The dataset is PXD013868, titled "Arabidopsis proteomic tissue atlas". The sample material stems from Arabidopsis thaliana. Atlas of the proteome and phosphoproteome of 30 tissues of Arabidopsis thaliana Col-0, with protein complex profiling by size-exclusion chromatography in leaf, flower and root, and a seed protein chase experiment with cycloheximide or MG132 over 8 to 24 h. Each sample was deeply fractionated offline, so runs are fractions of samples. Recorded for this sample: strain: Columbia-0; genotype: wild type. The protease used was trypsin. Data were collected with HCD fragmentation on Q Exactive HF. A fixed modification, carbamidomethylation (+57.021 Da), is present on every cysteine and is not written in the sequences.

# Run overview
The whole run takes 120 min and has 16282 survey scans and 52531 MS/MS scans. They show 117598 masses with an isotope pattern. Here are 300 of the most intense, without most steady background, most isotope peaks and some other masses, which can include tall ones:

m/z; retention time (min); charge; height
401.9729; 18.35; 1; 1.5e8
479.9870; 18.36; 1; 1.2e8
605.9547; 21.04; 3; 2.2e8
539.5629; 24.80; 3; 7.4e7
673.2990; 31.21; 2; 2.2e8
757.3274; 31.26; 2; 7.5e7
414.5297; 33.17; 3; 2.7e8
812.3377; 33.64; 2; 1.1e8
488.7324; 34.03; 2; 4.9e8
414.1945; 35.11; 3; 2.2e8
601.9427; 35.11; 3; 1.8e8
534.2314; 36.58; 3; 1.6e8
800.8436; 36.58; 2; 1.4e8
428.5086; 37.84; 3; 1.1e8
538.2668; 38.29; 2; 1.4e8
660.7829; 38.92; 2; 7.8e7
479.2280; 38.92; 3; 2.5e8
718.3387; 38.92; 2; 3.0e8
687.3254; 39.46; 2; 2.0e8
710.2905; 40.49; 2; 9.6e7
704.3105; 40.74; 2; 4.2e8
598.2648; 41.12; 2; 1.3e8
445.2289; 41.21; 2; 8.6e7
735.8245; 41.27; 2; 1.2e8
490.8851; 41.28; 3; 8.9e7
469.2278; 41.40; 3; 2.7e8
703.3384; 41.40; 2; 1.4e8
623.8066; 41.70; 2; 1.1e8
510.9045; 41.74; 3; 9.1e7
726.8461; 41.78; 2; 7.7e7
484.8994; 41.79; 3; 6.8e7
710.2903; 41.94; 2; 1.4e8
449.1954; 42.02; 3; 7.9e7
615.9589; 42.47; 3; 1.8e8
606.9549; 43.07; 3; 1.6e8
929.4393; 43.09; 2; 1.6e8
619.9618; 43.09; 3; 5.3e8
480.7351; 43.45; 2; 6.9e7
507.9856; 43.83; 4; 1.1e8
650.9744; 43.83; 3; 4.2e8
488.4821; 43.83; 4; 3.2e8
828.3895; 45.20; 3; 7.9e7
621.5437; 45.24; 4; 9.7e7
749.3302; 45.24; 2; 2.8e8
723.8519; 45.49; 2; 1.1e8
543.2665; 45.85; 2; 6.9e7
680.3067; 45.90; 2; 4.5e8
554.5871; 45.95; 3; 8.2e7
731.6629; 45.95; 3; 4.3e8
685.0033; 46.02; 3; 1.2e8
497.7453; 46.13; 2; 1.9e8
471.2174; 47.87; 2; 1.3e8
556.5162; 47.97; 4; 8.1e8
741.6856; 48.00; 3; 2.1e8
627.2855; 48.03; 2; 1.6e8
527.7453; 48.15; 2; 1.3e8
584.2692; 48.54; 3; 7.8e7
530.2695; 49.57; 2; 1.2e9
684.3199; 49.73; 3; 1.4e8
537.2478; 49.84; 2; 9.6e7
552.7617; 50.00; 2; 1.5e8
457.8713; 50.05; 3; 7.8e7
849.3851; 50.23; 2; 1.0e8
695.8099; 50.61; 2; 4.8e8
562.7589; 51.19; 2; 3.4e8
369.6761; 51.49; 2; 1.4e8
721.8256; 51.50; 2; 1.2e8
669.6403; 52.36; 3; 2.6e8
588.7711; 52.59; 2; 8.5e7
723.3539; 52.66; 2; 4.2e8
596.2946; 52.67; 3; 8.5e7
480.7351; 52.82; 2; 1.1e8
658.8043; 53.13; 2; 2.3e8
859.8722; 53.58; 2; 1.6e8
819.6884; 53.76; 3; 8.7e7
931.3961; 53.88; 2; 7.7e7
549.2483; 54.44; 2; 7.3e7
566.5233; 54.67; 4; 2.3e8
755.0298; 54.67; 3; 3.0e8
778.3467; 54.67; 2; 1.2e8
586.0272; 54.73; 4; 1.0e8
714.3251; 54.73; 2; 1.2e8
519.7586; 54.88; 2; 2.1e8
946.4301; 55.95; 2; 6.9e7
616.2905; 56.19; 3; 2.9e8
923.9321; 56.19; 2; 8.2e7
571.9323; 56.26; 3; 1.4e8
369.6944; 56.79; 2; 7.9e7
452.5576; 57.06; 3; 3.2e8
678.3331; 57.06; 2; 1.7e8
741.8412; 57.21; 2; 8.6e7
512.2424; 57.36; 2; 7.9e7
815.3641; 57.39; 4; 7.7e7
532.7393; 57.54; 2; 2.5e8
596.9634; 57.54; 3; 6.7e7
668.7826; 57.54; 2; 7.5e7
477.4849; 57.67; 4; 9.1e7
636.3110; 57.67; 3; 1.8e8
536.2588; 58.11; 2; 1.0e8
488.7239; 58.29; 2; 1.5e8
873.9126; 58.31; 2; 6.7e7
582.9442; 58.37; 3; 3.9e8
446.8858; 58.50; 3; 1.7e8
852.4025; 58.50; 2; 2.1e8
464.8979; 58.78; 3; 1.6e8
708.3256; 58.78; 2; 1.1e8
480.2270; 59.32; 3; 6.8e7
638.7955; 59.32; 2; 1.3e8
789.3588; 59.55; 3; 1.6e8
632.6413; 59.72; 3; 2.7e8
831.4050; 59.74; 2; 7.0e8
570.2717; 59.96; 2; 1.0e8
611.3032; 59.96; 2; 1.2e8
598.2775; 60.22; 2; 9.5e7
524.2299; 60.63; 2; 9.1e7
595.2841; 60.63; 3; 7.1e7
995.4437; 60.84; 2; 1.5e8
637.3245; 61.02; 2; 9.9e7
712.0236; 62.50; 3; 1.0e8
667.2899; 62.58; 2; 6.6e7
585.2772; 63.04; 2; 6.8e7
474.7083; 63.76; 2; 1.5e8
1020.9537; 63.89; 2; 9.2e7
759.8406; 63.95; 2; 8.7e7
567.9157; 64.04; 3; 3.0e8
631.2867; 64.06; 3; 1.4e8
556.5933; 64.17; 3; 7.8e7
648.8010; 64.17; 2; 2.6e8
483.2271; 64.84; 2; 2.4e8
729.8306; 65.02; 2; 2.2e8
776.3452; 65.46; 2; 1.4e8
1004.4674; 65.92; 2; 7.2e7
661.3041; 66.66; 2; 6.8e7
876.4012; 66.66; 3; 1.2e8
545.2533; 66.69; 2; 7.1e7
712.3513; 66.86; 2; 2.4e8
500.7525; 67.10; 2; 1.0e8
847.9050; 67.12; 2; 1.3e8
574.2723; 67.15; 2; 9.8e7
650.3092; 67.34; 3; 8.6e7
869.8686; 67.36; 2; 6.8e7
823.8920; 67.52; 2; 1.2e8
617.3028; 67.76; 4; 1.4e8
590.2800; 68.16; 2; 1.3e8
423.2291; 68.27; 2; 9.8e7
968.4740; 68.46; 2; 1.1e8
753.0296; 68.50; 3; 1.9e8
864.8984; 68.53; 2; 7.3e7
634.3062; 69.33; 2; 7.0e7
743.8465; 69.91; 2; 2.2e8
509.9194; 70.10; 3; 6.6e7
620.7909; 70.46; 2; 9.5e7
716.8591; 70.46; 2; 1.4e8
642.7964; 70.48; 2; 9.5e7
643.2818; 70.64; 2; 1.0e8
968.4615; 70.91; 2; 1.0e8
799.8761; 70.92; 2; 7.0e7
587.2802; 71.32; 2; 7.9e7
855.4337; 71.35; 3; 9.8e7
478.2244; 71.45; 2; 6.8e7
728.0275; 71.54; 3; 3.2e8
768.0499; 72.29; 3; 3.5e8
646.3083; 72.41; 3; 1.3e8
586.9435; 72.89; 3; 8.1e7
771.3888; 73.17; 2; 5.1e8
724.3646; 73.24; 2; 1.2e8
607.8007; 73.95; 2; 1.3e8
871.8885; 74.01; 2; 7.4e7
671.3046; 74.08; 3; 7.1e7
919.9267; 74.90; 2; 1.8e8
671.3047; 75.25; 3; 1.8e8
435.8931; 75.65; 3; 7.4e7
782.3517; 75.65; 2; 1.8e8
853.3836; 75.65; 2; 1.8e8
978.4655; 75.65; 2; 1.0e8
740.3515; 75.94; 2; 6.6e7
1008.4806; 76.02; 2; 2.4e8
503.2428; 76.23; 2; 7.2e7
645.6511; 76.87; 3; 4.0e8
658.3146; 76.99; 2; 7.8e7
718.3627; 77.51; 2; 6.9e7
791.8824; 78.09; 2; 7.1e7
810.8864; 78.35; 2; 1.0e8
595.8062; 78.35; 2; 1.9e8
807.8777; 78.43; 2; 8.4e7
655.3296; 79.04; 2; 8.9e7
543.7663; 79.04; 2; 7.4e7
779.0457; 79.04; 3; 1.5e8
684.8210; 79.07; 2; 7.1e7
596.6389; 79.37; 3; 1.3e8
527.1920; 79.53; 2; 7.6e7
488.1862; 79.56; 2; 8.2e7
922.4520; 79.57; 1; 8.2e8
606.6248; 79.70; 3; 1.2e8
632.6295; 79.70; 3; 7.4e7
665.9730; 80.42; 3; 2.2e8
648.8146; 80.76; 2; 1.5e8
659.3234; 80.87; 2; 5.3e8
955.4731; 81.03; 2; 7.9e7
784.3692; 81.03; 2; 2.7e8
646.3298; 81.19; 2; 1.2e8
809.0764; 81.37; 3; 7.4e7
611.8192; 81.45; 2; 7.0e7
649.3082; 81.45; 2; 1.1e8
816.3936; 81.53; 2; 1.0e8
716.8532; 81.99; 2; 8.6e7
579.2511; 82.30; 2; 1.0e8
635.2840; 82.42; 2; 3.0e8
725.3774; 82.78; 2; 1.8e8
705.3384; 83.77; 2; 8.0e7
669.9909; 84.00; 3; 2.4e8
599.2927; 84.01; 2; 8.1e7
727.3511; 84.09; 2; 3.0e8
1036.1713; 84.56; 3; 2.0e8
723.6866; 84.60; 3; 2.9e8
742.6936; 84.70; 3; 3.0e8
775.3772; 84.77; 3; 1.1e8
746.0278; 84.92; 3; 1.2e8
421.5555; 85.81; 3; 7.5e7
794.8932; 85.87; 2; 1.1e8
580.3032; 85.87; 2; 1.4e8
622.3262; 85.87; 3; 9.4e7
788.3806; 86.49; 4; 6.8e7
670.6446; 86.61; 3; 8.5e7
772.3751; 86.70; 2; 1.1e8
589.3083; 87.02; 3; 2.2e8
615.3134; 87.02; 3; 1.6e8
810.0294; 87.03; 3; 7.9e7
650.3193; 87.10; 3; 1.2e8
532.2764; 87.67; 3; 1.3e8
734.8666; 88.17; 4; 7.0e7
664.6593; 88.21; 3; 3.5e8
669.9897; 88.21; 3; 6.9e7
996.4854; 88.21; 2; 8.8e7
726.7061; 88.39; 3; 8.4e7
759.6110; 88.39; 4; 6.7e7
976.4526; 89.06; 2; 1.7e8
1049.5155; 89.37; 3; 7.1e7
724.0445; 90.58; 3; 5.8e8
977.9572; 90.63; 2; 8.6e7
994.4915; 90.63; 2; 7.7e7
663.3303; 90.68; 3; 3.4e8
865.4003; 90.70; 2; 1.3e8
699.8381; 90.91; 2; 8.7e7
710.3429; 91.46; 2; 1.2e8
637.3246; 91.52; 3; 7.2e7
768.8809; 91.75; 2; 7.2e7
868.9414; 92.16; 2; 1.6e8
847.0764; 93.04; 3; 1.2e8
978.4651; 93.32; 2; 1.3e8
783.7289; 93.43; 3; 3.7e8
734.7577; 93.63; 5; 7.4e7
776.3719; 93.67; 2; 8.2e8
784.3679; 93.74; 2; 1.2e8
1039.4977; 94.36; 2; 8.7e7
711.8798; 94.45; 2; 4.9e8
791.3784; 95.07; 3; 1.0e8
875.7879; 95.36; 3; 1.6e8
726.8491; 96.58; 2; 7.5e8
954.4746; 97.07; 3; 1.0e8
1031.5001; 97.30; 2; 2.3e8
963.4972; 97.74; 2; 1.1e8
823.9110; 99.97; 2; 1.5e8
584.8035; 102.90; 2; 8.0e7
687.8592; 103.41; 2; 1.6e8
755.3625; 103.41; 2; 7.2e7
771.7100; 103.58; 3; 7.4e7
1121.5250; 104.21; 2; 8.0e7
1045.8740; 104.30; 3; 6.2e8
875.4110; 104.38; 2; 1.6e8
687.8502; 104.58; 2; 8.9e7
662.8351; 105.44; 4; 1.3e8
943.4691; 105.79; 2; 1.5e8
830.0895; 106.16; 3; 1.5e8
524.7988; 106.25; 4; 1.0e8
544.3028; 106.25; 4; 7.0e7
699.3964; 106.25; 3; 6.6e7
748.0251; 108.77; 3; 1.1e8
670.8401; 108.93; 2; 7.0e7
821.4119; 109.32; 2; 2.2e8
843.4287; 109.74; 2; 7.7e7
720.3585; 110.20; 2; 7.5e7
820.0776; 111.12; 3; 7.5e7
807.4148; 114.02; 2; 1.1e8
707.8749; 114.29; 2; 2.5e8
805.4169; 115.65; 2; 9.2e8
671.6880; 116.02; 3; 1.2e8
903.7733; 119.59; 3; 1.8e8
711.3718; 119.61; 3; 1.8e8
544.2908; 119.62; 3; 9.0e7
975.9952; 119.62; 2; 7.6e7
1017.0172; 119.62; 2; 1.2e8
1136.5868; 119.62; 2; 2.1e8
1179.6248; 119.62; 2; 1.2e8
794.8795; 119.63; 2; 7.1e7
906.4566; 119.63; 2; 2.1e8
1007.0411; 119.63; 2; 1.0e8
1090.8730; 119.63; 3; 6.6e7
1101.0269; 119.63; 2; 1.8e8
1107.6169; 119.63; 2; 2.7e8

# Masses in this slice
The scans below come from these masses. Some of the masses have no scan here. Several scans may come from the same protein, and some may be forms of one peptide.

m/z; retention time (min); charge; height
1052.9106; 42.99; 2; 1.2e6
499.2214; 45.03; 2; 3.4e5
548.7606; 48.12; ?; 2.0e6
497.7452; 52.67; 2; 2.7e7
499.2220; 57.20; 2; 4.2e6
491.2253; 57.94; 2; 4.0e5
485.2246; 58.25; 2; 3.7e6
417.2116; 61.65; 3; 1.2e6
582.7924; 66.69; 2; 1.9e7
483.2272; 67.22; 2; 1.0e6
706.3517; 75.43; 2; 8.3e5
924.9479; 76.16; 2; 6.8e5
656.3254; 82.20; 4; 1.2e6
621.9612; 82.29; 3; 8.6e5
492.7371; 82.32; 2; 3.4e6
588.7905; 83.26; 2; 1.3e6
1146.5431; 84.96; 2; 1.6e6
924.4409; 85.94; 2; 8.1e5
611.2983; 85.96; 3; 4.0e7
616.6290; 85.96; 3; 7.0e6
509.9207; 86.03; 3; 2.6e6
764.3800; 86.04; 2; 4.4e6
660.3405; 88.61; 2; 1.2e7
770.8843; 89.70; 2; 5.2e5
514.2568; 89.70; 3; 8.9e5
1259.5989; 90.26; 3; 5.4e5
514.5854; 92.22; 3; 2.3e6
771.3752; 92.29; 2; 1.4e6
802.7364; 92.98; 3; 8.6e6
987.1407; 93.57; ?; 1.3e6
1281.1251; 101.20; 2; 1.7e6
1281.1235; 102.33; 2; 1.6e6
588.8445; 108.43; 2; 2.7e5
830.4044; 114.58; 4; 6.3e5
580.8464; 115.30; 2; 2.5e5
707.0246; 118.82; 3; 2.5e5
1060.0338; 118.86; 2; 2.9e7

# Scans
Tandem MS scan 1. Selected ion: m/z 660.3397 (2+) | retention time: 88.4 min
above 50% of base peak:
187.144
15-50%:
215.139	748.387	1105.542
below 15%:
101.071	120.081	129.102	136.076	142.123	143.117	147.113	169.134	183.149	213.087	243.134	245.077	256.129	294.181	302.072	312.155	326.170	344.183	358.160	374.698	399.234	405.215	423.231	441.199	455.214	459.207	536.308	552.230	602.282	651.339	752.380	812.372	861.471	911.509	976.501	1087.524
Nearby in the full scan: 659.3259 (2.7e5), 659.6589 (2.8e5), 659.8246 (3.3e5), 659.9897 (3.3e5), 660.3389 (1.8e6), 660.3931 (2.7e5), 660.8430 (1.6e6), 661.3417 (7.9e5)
Candidate sequences: {"TIEDLPDLEFK": "99%"}
Source protein: Protein RKD2 (RKD2, Q9CA66)
Ion assignments:
ion	m/z
y1	147.113
y2	294.181
y4	536.308
y5	651.339
y5++	326.170
y6	748.387
y6++	374.698
y7	861.471
y8	976.501
y9	1105.542
b2	215.139
b3	344.183
b4	459.207
y1-H2O	129.102
y3-H2O	405.215
y9-H2O	1087.524
b4-H2O	441.199
a2	187.144
int PD	213.087
int IE	243.134
int ED	245.077
int IED	358.160
int EDLP	455.214
int PDLEF	602.282
imm. F	120.081

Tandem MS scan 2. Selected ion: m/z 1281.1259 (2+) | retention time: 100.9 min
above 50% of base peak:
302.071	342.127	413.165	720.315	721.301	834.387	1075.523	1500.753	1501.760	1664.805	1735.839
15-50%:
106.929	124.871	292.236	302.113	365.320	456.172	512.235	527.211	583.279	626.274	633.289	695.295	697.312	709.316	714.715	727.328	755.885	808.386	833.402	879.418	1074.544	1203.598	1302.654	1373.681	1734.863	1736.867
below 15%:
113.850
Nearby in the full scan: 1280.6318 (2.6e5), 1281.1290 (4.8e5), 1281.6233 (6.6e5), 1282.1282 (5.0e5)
Candidate sequences: {"SINPDEAVAYGAAVQ[+0.9840]GAILSGEGNEK": "45%", "SINPDEAVAYGAAVQGAILSGEGN[+0.9840]EK": "35%", "other": "20%"}
Localization is not certain.
Source protein: Heat shock 70 kDa protein 1 (HSP70-1, P22953), if the peptide is right
Ion assignments for the leading candidate:
ion	m/z
y6	633.289
y7	720.315
y8	833.402
y11	1074.544
y12	1203.598
y13	1302.654
y14	1373.681
y16	1501.760
y17	1664.805
y18	1735.839
y22++	1075.523
b7	727.328
b7-H2O	709.316
b8-H2O	808.386
b9-H2O	879.418
int PDE	342.127
int PDEA	413.165
int NPDE	456.172
int PDEAV	512.235

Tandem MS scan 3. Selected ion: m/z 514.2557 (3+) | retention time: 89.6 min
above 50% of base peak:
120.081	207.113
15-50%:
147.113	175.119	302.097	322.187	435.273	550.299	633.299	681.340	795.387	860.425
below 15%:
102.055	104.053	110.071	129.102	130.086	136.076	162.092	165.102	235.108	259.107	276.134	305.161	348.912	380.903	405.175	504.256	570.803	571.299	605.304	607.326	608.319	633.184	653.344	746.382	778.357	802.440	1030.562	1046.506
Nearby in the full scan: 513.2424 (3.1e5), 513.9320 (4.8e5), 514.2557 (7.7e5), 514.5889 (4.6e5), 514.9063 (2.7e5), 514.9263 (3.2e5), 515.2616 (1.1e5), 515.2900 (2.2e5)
Candidate sequences: {"ARFEELNMDLFR": "99%"}
Source protein: Heat shock 70 kDa protein 1 (HSP70-1, P22953) (or a close relative)
Ion assignments:
ion	m/z
y1	175.119
y2	322.187
y3	435.273
y4	550.299
y5	681.340
y6	795.387
b4	504.256
b5	633.299
b6	746.382
b7	860.425
y2-NH3	305.161
y6-NH3	778.357
a5	605.304
imm. E	102.055
imm. M	104.053
imm. F	120.081

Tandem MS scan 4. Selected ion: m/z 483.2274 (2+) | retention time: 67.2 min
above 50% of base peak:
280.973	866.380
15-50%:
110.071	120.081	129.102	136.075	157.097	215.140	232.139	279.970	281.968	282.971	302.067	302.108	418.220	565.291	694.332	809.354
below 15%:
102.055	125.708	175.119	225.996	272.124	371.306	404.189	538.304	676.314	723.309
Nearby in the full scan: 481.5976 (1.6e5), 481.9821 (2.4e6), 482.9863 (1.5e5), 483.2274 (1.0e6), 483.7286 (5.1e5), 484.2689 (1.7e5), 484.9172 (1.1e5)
Candidate sequences: {"VGDEFGWR": "99%"}
Source protein: Early nodulin-like protein 7 (ENODL7, Q9SQN9)
Ion assignments:
ion	m/z
y1	175.119
y3	418.220
y4	565.291
y5	694.332
y6	809.354
y7	866.380
b2	157.097
b3	272.124
y5-H2O	676.314
a2	129.102
imm. E	102.055
imm. F	120.081

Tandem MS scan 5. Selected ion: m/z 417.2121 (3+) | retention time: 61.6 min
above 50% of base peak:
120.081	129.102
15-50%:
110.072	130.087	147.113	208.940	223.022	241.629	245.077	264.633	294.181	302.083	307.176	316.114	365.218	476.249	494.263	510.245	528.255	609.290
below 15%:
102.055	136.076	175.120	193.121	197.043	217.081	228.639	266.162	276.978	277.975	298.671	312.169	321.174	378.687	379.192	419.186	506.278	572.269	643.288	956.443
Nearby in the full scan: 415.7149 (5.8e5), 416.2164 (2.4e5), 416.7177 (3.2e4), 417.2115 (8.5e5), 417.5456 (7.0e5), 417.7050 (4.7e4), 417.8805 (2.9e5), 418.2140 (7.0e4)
Candidate sequences: {"HKFDLDEAFK": "99%"}
Source protein: Arginine--tRNA ligase, chloroplastic/mitochondrial (EMB1027, O23247)
Ion assignments:
ion	m/z
y1	147.113
y2	294.181
y3	365.218
y4	494.263
y5	609.290
b2	266.162
b4	528.255
b4++	264.633
b5++	321.174
b6++	378.687
b8	956.443
y1-H2O	129.102
y1-NH3	130.087
y4-H2O	476.249
b4-H2O	510.245
b5-H2O++	312.169
int DE-CO	217.081
int DE	245.077
int DEA	316.114
imm. E	102.055
imm. H	110.072
imm. F	120.081

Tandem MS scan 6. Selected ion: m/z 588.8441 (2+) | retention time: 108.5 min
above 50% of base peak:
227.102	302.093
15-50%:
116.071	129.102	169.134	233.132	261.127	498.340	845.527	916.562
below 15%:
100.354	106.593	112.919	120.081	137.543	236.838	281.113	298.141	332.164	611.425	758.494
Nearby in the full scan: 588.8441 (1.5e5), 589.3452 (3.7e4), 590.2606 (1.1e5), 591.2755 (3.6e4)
Candidate sequences: {"M[+15.9949]LASFLPLLR": "99%"}
Source protein: RNA-directed DNA methylation 4 (RDM4, Q8GYP3)
Ion assignments:
ion	m/z
y4	498.340
y5	611.425
y6	758.494
y7	845.527
y8	916.562
b2	261.127
b3	332.164
a2	233.132
imm. F	120.081

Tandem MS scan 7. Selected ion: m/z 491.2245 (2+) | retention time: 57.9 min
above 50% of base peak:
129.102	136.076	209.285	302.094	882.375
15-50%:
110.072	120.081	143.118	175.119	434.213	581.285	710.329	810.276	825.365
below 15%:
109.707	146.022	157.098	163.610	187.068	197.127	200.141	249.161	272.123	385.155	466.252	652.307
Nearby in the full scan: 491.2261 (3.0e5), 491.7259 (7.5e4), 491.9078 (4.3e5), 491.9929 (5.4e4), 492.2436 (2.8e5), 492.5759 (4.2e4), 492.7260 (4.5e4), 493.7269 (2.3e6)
Compared with scan 4, the neutral mass is about 15.99 Da heavier. Recurring here: that scan's b2, b3 and y1. Shifted by that mass: scan 4's y3 to 434.213, y4 to 581.285, y5 to 710.329, y6 to 825.365, y7 to 882.375.
Candidate sequences: {"VGDEFGW[+15.9949]R": "75%", "other": "25%"}
Source protein: Early nodulin-like protein 7 (ENODL7, Q9SQN9), if the peptide is right
Ion assignments:
ion	m/z
y1	175.119
y3	434.213
y4	581.285
y5	710.329
y6	825.365
y7	882.375
b2	157.098
b3	272.123
a2	129.102
imm. F	120.081

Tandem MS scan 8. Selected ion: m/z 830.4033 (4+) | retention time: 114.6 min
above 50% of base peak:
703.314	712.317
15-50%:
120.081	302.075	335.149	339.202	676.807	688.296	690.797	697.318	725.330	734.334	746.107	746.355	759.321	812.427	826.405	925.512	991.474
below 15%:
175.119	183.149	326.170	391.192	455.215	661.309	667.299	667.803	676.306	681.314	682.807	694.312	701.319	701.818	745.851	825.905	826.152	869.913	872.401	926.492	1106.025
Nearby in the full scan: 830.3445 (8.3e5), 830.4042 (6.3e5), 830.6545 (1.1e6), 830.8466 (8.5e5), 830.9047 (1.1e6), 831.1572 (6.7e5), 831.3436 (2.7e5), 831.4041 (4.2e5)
Candidate sequences: {"QPLPLDDETVMVEISHLGQVNMLATHDCR": "90%"}
Source protein: Diacylglycerol kinase 5 (DGK5, Q9C5E5)
Ion assignments:
ion	m/z
y1	175.119
y2	335.149
y5	688.296
y6	759.321
y7	872.401
y12++	701.319
y14++	826.405
y15++	869.913
y19++	1106.025
y26++++	745.851
b3	339.202
b9-H2O	991.474
precursor-H2O++++	825.905
precursor-NH3++++	826.152
int PLD	326.170
y12++ isotope	701.818
y26++++ isotope	746.107
y26++++ 2nd isotope	746.355

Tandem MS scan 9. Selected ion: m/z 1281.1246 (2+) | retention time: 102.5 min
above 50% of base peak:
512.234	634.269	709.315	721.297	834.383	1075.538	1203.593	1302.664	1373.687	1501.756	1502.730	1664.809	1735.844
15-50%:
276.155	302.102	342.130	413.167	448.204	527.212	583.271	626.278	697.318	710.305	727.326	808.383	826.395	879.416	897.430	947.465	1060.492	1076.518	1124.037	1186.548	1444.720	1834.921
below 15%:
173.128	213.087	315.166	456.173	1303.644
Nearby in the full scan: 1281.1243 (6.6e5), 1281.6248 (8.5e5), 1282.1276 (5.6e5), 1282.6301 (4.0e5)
Candidate sequences: {"SINPDEAVAYGAAVQGAILSGEGN[+0.9840]EK": "98%"}
Source protein: Heat shock 70 kDa protein 1 (HSP70-1, P22953)
Ion assignments:
ion	m/z
y2	276.155
y4	448.204
y6	634.269
y7	721.297
y8	834.383
y9	947.465
y11	1075.538
y12	1203.593
y13	1302.664
y14	1373.687
y15	1444.720
y16	1501.756
y17	1664.809
y18	1735.844
y19	1834.921
y23++	1124.037
b3	315.166
b7	727.326
b8	826.395
b9	897.430
b10	1060.492
y12-NH3	1186.548
b7-H2O	709.315
b7-NH3	710.305
b8-H2O	808.383
b9-H2O	879.416
a2	173.128
int PD	213.087
int PDE	342.130
int PDEA	413.167
int NPDE	456.173
int PDEAV	512.234
int PDEAVA	583.271

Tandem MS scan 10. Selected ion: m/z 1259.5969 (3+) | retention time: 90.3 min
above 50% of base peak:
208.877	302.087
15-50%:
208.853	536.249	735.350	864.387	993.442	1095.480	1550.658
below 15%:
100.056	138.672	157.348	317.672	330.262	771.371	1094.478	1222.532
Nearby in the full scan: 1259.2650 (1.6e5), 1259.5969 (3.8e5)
Candidate sequences: {"EALREQESELENLQSQIQVAQEQTEEAQNM[+15.9949]QK at M+2": "85%", "other": "15%"}
Source protein: CID domain-containing protein (At5g65180, A0A178UAS8)
Ion assignments:
ion	m/z
y4	536.249
y6	735.350
y7	864.387
y8	993.442
y9	1094.478
y10	1222.532
y13	1550.658
b13++	771.371
y9 isotope	1095.480

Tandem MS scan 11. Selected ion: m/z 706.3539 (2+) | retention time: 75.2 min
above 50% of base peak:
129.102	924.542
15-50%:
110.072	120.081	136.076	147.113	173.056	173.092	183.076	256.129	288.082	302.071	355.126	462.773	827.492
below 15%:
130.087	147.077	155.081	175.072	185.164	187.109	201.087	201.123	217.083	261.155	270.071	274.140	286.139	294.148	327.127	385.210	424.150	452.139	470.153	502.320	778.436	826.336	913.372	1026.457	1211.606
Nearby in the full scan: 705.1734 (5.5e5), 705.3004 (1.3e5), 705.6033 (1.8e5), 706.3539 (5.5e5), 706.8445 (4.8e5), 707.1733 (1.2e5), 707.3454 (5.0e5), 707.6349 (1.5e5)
Candidate sequences: {"EAGDDPPVEEILK": "90%"}
Source protein: Thioredoxin-like protein AAED1, chloroplastic (At2g37240, Q9ZUU2)
Ion assignments:
ion	m/z
y1	147.113
y4	502.320
y7	827.492
y8	924.542
y8++	462.773
y11	1211.606
b2	201.087
y1-H2O	129.102
y1-NH3	130.087
b2-H2O	183.076
b4-H2O	355.126
b5-H2O	470.153
a2	173.092
int GD	173.056
int GDD	288.082

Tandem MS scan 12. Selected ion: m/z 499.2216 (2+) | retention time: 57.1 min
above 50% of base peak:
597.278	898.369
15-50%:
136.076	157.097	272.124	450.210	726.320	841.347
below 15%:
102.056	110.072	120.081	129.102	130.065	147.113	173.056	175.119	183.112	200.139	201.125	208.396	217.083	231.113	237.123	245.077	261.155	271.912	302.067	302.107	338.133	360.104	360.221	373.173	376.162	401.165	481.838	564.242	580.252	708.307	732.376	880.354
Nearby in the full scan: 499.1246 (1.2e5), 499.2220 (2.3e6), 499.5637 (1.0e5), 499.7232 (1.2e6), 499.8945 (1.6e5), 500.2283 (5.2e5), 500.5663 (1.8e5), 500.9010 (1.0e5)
Against scan 4, this peptide measures about 31.99 Da heavier. Recurring here: that scan's b2, b3 and y1. Shifted by that mass: that scan's y3 to 450.210, y4 to 597.278, y5 to 726.320, y6 to 841.347, y7 to 898.369.
Candidate sequences: {"VGDEFGW[+31.9898]R": "90%"}
Source protein: Early nodulin-like protein 7 (ENODL7, Q9SQN9)
Ion assignments:
ion	m/z
y1	175.119
y3	450.210
y4	597.278
y5	726.320
y6	841.347
y7	898.369
b2	157.097
b3	272.124
b4	401.165
y2-NH3	376.162
y4-NH3	580.252
y5-H2O	708.307
y7-H2O	880.354
a2	129.102
a4	373.173
int GD	173.056
int DE-CO	217.083
int DE	245.077
imm. E	102.056
imm. F	120.081

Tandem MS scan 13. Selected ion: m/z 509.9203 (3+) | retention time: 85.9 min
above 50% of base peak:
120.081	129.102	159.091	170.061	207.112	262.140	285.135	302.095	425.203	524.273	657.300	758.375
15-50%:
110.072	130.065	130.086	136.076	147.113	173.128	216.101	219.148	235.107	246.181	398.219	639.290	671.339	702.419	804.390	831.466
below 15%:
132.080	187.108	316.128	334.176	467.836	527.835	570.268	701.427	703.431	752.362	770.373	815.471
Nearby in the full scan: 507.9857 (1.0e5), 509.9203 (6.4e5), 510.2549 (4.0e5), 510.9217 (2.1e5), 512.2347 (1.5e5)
Candidate sequences: {"FHIGDSLSFVYDK": "99%"}
Source protein: Early nodulin-like protein 7 (ENODL7, Q9SQN9)
Ion assignments:
ion	m/z
y1	147.113
y2	262.140
y3	425.203
y4	524.273
y5	671.339
y6	758.375
b2	285.135
b3	398.219
b5	570.268
b6	657.300
y1-H2O	129.102
y1-NH3	130.086
b6-H2O	639.290
int SF-CO	207.112
int SF	235.107
int SFV	334.176
imm. H	110.072
imm. F	120.081
imm. Y	136.076

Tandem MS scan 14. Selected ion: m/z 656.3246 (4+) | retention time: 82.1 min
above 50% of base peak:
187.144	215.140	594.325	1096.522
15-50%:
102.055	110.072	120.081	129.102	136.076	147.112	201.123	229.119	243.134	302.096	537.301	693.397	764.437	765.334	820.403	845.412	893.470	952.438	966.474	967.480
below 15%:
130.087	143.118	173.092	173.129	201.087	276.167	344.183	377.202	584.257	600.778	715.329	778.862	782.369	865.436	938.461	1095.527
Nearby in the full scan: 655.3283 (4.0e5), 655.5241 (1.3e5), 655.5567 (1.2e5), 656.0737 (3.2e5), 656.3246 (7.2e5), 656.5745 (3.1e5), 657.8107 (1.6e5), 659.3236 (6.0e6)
Candidate sequences: {"GKDKEWTPEELDQTAEAVGYGAVK at M+1": "90%"}
Source protein: Arginine--tRNA ligase, chloroplastic/mitochondrial (EMB1027, O23247)
Ion assignments:
ion	m/z
y1	147.112
y5	537.301
y6	594.325
y7	693.397
y9	893.470
b7	845.412
b10++	600.778
b13++	778.862
y1-H2O	129.102
y1-NH3	130.087
int PEELD	584.257
imm. E	102.055
imm. Y	136.076

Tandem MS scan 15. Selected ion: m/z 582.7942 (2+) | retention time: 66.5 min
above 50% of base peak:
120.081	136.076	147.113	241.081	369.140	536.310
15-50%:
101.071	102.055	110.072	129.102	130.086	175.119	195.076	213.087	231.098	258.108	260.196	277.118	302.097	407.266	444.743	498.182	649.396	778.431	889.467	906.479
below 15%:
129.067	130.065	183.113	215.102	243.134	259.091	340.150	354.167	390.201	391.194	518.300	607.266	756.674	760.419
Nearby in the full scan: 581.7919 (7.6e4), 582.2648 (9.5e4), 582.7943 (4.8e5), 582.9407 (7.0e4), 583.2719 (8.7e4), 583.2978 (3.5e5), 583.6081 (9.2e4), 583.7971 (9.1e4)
Candidate sequences: {"EEQEIEFIK": "99%"}
Source protein: Formin-like protein 7 (FH7, Q9XIE0)
Ion assignments:
ion	m/z
y1	147.113
y2	260.196
y3	407.266
y4	536.310
y5	649.396
y6	778.431
y7	906.479
b2	259.091
y1-H2O	129.102
y1-NH3	130.086
y4-H2O	518.300
y6-H2O	760.419
y7-NH3	889.467
y7-H2O++	444.743
b2-H2O	241.081
b3-H2O	369.140
b4-H2O	498.182
a1	102.055
a2	231.098
int EI	243.134
int EQ	258.108
int EF	277.118
int IEF	390.201
imm. Q	101.071
imm. F	120.081

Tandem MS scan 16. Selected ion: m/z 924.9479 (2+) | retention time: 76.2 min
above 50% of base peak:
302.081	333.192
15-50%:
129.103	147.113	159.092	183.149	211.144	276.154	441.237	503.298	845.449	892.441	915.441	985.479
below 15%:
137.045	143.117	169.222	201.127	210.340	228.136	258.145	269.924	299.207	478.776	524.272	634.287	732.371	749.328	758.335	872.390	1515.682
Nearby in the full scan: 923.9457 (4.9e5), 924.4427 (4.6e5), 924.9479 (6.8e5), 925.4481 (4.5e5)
Candidate sequences: {"GIGVDNM[+15.9949]HYLNDGLWK at M+1": "80%", "other": "20%"}
Source protein: PUA domain-containing protein (AN1_LOCUS987, A0A654E944), if the peptide is right
Ion assignments:
ion	m/z
y1	147.113
y2	333.192
y4	503.298
y6	732.371
y7	845.449
b3	228.136
b14	1515.682
b14++	758.335
y1-H2O	129.103
a2	143.117
precursor-CH4SO++	892.441
precursor-H2O++	915.441
imm. W	159.092

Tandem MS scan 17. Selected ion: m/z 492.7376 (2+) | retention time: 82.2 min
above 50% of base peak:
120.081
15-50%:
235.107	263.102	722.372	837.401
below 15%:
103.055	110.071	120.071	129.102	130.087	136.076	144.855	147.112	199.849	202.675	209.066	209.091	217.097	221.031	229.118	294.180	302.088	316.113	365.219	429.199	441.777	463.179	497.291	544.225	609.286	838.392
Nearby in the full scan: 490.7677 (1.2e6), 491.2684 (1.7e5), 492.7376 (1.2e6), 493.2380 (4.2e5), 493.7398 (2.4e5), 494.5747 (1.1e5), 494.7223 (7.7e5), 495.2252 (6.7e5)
Relative to scan 5, this peptide measures about 265.15 Da lighter. Shared peaks include that scan's y1, y2, y3 and y5. Moved by the same mass: that scan's b4 to 263.102 (b2 here).
Candidate sequences: {"FDLDEAFK": "99%"}
Source protein: Arginine--tRNA ligase, chloroplastic/mitochondrial (EMB1027, O23247)
Ion assignments:
ion	m/z
y1	147.112
y2	294.180
y3	365.219
y5	609.286
y6	722.372
y7	837.401
b2	263.102
y1-H2O	129.102
y1-NH3	130.087
a2	235.107
int DL	229.118
int DEA	316.113
int LDEA	429.199
int DEAF	463.179
imm. F	120.081

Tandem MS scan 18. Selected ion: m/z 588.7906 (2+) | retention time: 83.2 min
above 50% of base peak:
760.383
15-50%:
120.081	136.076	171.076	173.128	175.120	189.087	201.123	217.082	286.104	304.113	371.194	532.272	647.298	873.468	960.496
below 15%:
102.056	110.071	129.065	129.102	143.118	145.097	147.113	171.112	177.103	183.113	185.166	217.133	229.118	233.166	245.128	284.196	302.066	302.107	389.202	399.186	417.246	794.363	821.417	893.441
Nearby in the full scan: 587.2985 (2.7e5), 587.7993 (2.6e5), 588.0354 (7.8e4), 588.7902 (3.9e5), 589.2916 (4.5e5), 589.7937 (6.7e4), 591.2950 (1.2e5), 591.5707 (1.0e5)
Candidate sequences: {"TDSILDDLER": "99%"}
Source protein: T-complex protein 1 subunit theta (CCT8, Q94K05)
Ion assignments:
ion	m/z
y1	175.120
y3	417.246
y4	532.272
y5	647.298
y6	760.383
y7	873.468
y8	960.496
b2	217.082
b3	304.113
b3-H2O	286.104
b4-H2O	399.186
a2	189.087
int SI-CO	173.128
int SI-H2O	183.113
int SI	201.123
int LD	229.118
imm. E	102.056

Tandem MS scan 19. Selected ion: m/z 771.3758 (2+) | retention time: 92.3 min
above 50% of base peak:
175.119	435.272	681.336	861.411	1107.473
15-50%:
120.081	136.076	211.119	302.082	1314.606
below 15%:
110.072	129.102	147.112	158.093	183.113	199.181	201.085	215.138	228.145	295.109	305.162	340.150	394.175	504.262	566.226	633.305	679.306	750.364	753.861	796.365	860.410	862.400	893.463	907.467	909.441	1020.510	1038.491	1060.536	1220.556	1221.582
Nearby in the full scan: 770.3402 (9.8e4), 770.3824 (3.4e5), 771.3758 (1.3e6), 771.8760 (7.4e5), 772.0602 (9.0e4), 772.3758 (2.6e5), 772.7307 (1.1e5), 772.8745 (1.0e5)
Relative to scan 3, the neutral mass is about 0.99 Da heavier. Shared peaks include that scan's b4, b5, y1, y3 and y5. Moved by the same mass: scan 3's b7 to 861.411, y6 to 796.365.
Candidate sequences: {"ARFEELN[+0.9840]MDLFR": "99%"}
Source protein: Heat shock 70 kDa protein 1 (HSP70-1, P22953) (or a close relative)
Ion assignments:
ion	m/z
y1	175.119
y3	435.272
y5	681.336
y6	796.365
y7	909.441
y8	1038.491
y10	1314.606
b2	228.145
b4	504.262
b5	633.305
b7	861.411
b9	1107.473
b10	1220.556
y1-NH3	158.093
y2-NH3	305.162
b2-NH3	211.119
imm. F	120.081

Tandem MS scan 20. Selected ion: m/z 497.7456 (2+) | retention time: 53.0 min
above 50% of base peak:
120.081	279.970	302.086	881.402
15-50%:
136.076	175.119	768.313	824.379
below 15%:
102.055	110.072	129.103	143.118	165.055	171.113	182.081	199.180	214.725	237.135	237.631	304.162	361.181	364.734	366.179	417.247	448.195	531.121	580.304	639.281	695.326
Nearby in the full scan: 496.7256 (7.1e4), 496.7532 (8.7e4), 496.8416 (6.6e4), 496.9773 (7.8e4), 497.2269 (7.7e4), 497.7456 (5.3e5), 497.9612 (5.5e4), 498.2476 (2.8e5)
Candidate sequences: {"LGEDYLER": "99%"}
Source protein: Alpha/beta-Hydrolases superfamily protein (At1g29840, F4I353)
Ion assignments:
ion	m/z
y1	175.119
y2	304.162
y3	417.247
y4	580.304
y6	824.379
y7	881.402
b2	171.113
a2	143.118
imm. E	102.055
imm. Y	136.076

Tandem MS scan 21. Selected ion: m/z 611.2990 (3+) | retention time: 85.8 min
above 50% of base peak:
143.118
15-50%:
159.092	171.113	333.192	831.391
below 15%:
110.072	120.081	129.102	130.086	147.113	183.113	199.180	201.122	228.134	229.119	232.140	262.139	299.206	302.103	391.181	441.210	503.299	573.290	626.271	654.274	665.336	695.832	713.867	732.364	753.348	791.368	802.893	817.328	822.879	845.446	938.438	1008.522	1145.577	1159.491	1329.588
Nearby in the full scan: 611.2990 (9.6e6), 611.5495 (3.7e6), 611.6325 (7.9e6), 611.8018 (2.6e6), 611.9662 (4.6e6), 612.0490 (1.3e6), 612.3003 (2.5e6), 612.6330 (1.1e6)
Candidate sequences: {"GIGVDNMHYLNDGLWK": "99%"}
Source protein: PUA domain-containing protein (AN1_LOCUS987, A0A654E944)
Ion assignments:
ion	m/z
y1	147.113
y2	333.192
y4	503.299
y6	732.364
y7	845.446
y8	1008.522
y9	1145.577
y9++	573.290
y11++	695.832
y12++	753.348
y14++	831.391
b2	171.113
b3	228.134
b12	1329.588
y1-H2O	129.102
y1-NH3	130.086
y14-NH3++	822.879
a2	143.118
imm. H	110.072
imm. W	159.092

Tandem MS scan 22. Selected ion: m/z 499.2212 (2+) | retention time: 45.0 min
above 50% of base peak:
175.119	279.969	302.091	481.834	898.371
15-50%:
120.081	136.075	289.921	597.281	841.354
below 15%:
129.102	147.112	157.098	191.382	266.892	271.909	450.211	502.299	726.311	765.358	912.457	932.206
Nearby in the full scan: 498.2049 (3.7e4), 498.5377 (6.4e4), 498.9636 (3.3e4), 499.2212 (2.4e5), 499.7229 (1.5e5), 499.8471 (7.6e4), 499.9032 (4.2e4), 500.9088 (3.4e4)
Same precursor as scan 12, but 12 min earlier. The peaks in common include scan 12's b2, y1, y3, y4, y6 and y7.
Candidate sequences: {"VGDEFGW[+31.9898]R": "90%"}
Source protein: Early nodulin-like protein 7 (ENODL7, Q9SQN9)
Ion assignments:
ion	m/z
y1	175.119
y3	450.211
y4	597.281
y6	841.354
y7	898.371
b2	157.098
a2	129.102
imm. F	120.081

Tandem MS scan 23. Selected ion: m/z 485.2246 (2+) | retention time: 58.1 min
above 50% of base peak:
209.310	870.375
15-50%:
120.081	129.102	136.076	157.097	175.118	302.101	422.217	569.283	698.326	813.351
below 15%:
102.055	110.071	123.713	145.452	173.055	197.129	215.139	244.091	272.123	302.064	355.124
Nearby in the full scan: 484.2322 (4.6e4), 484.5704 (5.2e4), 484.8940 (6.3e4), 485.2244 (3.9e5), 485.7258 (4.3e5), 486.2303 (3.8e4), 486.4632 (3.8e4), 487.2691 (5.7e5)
Against scan 4, the neutral mass is about 3.99 Da heavier. The peaks in common include scan 4's b2, b3 and y1. Moved by the same mass: that scan's y3 to 422.217, y4 to 569.283, y5 to 698.326, y6 to 813.351, y7 to 870.375.
Candidate sequences: {"VGDEFGW[+3.9949]R": "90%"}
Source protein: Early nodulin-like protein 7 (ENODL7, Q9SQN9)
Ion assignments:
ion	m/z
y1	175.118
y3	422.217
y4	569.283
y5	698.326
y6	813.351
y7	870.375
b2	157.097
b3	272.123
a2	129.102
int GD	173.055
imm. E	102.055
imm. F	120.081

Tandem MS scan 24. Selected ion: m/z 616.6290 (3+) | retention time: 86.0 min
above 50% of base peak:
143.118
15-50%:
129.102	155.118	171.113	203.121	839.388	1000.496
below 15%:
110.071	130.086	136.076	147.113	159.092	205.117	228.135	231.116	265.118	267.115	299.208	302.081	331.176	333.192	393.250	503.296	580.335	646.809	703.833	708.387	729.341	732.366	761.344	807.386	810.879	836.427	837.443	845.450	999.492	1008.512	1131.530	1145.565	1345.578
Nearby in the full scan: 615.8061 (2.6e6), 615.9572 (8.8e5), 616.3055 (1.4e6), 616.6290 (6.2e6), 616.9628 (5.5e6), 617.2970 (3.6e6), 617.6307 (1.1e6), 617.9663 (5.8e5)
Relative to scan 21, this peptide measures about 15.99 Da heavier. Shared peaks include that scan's b3, y1, y2, y4, y6, y7, y8 and y9. Shifted by that mass, divided by the ion's charge: scan 21's b12 to 1345.578, y11++ to 703.833, y12++ to 761.344, y14++ to 839.388.
Candidate sequences: {"GIGVDNM[+15.9949]HYLNDGLWK": "99%"}
Source protein: PUA domain-containing protein (AN1_LOCUS987, A0A654E944)
Ion assignments:
ion	m/z
y1	147.113
y2	333.192
y4	503.296
y6	732.366
y7	845.450
y8	1008.512
y9	1145.565
y10++	646.809
y11++	703.833
y12++	761.344
y13++	810.879
y14++	839.388
b2	171.113
b3	228.135
b12	1345.578
y1-H2O	129.102
y1-NH3	130.086
y12-CH4SO++	729.341
y14-CH4SO++	807.386
a2	143.118
imm. H	110.071
imm. Y	136.076
imm. W	159.092

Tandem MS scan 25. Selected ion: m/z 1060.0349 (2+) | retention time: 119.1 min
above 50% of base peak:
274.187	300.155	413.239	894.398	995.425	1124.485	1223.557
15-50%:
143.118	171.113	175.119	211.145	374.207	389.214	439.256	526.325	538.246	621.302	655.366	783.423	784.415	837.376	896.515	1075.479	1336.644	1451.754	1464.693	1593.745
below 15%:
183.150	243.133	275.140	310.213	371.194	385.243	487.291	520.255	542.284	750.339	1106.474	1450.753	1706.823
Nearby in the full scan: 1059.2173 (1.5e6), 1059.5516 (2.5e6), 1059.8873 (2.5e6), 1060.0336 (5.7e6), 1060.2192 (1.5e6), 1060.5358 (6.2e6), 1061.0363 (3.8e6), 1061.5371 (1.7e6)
Candidate sequences: {"AVEILEQLVETGSETMDVR": "99%"}
Source protein: T-complex protein 1 subunit theta (CCT8, Q94K05)
Ion assignments:
ion	m/z
y1	175.119
y2	274.187
y3	389.214
y4	520.255
y5	621.302
y6	750.339
y7	837.376
y8	894.398
y10	1124.485
y11	1223.557
y12	1336.644
y13	1464.693
y14	1593.745
y15	1706.823
b2	171.113
b3	300.155
b4	413.239
b5	526.325
b6	655.366
b7	783.423
b8	896.515
y10-H2O	1106.474
a2	143.118
a4	385.243
int EI	243.133
int LEQ	371.194

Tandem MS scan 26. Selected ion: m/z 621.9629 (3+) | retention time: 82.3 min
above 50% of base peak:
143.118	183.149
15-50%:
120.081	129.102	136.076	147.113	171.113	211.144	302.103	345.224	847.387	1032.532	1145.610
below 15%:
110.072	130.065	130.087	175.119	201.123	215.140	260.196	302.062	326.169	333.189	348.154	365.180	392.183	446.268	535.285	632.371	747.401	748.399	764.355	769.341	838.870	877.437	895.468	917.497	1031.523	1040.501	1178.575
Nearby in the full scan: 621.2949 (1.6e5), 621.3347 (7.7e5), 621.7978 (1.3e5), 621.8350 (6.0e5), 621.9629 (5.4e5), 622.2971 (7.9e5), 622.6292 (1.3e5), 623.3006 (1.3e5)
Relative to scan 21, this peptide measures about 31.99 Da heavier. The peaks in common include scan 21's b2 and y1. Moved by the same mass: scan 21's y2 to 365.180, y4 to 535.285, y6 to 764.355, y7 to 877.437, y8 to 1040.501.
Candidate sequences: {"GIGVDNMHYLNDGLW[+31.9898]K": "90%"}
Source protein: PUA domain-containing protein (AN1_LOCUS987, A0A654E944)
Ion assignments:
ion	m/z
y1	147.113
y2	365.180
y4	535.285
y6	764.355
y7	877.437
y8	1040.501
y12++	769.341
y14++	847.387
b2	171.113
y1-H2O	129.102
y1-NH3	130.087
y2-NH3	348.154
y14-NH3++	838.870
a2	143.118
imm. H	110.072
imm. Y	136.076

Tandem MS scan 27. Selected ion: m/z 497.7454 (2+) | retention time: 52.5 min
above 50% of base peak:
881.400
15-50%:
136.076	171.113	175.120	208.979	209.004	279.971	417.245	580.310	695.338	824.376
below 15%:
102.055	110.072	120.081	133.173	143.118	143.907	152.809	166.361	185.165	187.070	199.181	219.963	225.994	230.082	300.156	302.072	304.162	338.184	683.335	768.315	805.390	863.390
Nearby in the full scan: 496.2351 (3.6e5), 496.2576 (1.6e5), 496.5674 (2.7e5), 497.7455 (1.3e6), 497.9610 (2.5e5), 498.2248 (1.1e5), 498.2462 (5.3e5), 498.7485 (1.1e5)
The same precursor as scan 20. The peaks in common include that scan's b2, y1, y2, y3, y4, y6 and y7.
Candidate sequences: {"LGEDYLER": "99%"}
Source protein: Alpha/beta-Hydrolases superfamily protein (At1g29840, F4I353)
Ion assignments:
ion	m/z
y1	175.120
y2	304.162
y3	417.245
y4	580.310
y5	695.338
y6	824.376
y7	881.400
b2	171.113
b3	300.156
y7-H2O	863.390
a2	143.118
int GE	187.070
imm. E	102.055
imm. Y	136.076

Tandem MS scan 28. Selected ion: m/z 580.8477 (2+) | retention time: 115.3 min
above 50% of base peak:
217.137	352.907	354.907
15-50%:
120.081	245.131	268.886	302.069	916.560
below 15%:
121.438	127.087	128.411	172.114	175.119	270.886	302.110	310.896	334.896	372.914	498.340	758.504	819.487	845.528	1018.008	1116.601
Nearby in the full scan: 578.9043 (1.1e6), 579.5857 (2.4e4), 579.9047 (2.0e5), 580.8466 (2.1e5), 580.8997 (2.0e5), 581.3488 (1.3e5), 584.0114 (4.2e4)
Relative to scan 6, this peptide measures about 15.99 Da lighter. Shared peaks include scan 6's y4, y6, y7 and y8. Shifted by that mass: scan 6's b2 to 245.131.
Candidate sequences: {"MLASFLPLLR": "99%"}
Source protein: RNA-directed DNA methylation 4 (RDM4, Q8GYP3)
Ion assignments:
ion	m/z
y1	175.119
y4	498.340
y6	758.504
y7	845.528
y8	916.560
b2	245.131
a2	217.137
imm. F	120.081

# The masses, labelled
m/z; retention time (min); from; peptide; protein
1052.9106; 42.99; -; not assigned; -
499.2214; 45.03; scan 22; VGDEFGW[+31.9898]R; ENODL7
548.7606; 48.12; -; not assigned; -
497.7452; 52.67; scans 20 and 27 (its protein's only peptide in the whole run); LGEDYLER; Alpha/beta-Hydrolases superfamily protein (F4I353) (rests on one peptide)
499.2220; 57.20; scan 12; VGDEFGW[+31.9898]R; ENODL7
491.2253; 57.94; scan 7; VGDEFGW[+15.9949]R (uncertain); ENODL7, if the peptide is right
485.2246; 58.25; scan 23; VGDEFGW[+3.9949]R; ENODL7
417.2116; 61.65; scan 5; HKFDLDEAFK; EMB1027
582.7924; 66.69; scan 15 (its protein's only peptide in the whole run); EEQEIEFIK; FH7 (rests on one peptide)
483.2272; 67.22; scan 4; VGDEFGWR; ENODL7
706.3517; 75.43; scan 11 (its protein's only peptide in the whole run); EAGDDPPVEEILK; At2g37240 (rests on one peptide)
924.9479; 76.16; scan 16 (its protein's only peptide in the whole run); GIGVDNM[+15.9949]HYLNDGLWK at M+1 (uncertain); PUA domain-containing protein (A0A654E944), if the peptide is right (rests on one peptide)
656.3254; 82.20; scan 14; GKDKEWTPEELDQTAEAVGYGAVK at M+1; EMB1027
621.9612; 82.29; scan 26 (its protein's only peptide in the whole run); GIGVDNMHYLNDGLW[+31.9898]K; PUA domain-containing protein (A0A654E944) (rests on one peptide)
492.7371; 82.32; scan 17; FDLDEAFK; EMB1027
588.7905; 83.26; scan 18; TDSILDDLER; CCT8
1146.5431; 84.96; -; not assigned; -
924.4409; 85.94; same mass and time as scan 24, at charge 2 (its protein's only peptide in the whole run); GIGVDNM[+15.9949]HYLNDGLWK; PUA domain-containing protein (A0A654E944) (rests on one peptide)
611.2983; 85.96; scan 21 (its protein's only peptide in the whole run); GIGVDNMHYLNDGLWK; PUA domain-containing protein (A0A654E944) (rests on one peptide)
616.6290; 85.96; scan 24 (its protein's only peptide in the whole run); GIGVDNM[+15.9949]HYLNDGLWK; PUA domain-containing protein (A0A654E944) (rests on one peptide)
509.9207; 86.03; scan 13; FHIGDSLSFVYDK; ENODL7
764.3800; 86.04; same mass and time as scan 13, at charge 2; FHIGDSLSFVYDK; ENODL7
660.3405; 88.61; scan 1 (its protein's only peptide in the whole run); TIEDLPDLEFK; RKD2 (rests on one peptide)
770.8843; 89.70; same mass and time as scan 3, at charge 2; ARFEELNMDLFR; HSP70-1 (or a close relative)
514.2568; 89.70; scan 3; ARFEELNMDLFR; HSP70-1 (or a close relative)
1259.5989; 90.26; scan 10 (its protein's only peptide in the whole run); EALREQESELENLQSQIQVAQEQTEEAQNM[+15.9949]QK at M+2; CID domain-containing protein (A0A178UAS8) (rests on one peptide)
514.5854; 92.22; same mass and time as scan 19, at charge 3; ARFEELN[+0.9840]MDLFR; HSP70-1 (or a close relative)
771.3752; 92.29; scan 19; ARFEELN[+0.9840]MDLFR; HSP70-1 (or a close relative)
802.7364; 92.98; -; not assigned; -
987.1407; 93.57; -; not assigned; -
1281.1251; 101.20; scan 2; SINPDEAVAYGAAVQ[+0.9840]GAILSGEGNEK (only a guess); HSP70-1, if the peptide is right
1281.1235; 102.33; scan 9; SINPDEAVAYGAAVQGAILSGEGN[+0.9840]EK; HSP70-1
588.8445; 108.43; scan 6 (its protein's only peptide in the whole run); M[+15.9949]LASFLPLLR; RDM4 (rests on one peptide)
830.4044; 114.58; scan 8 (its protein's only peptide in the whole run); QPLPLDDETVMVEISHLGQVNMLATHDCR; DGK5 (rests on one peptide)
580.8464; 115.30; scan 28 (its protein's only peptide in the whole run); MLASFLPLLR; RDM4 (rests on one peptide)
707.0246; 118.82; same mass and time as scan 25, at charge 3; AVEILEQLVETGSETMDVR; CCT8
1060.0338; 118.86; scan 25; AVEILEQLVETGSETMDVR; CCT8

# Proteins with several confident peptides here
- Scans 3, 9 and 19: 2 peptides of Heat shock 70 kDa protein 1 (HSP70-1, P22953). These scans cover residues 306-317 and 368-393 of its 651 residues. 1 of the peptides could also come from a close relative. Scan 2 may belong here too.
- Scans 4, 12, 13, 22 and 23: 2 peptides of Early nodulin-like protein 7 (ENODL7, Q9SQN9). These scans cover residues 36-43 and 62-74 of its 192 residues. Scan 7 may belong here too.
- Scans 5, 14 and 17: 3 peptides of Arginine--tRNA ligase, chloroplastic/mitochondrial (EMB1027, O23247). These scans cover residues 268-277 and 474-497 of its 642 residues.
- Scans 18 and 25: 2 peptides of T-complex protein 1 subunit theta (CCT8, Q94K05). These scans cover residues 139-157 and 384-393 of its 549 residues.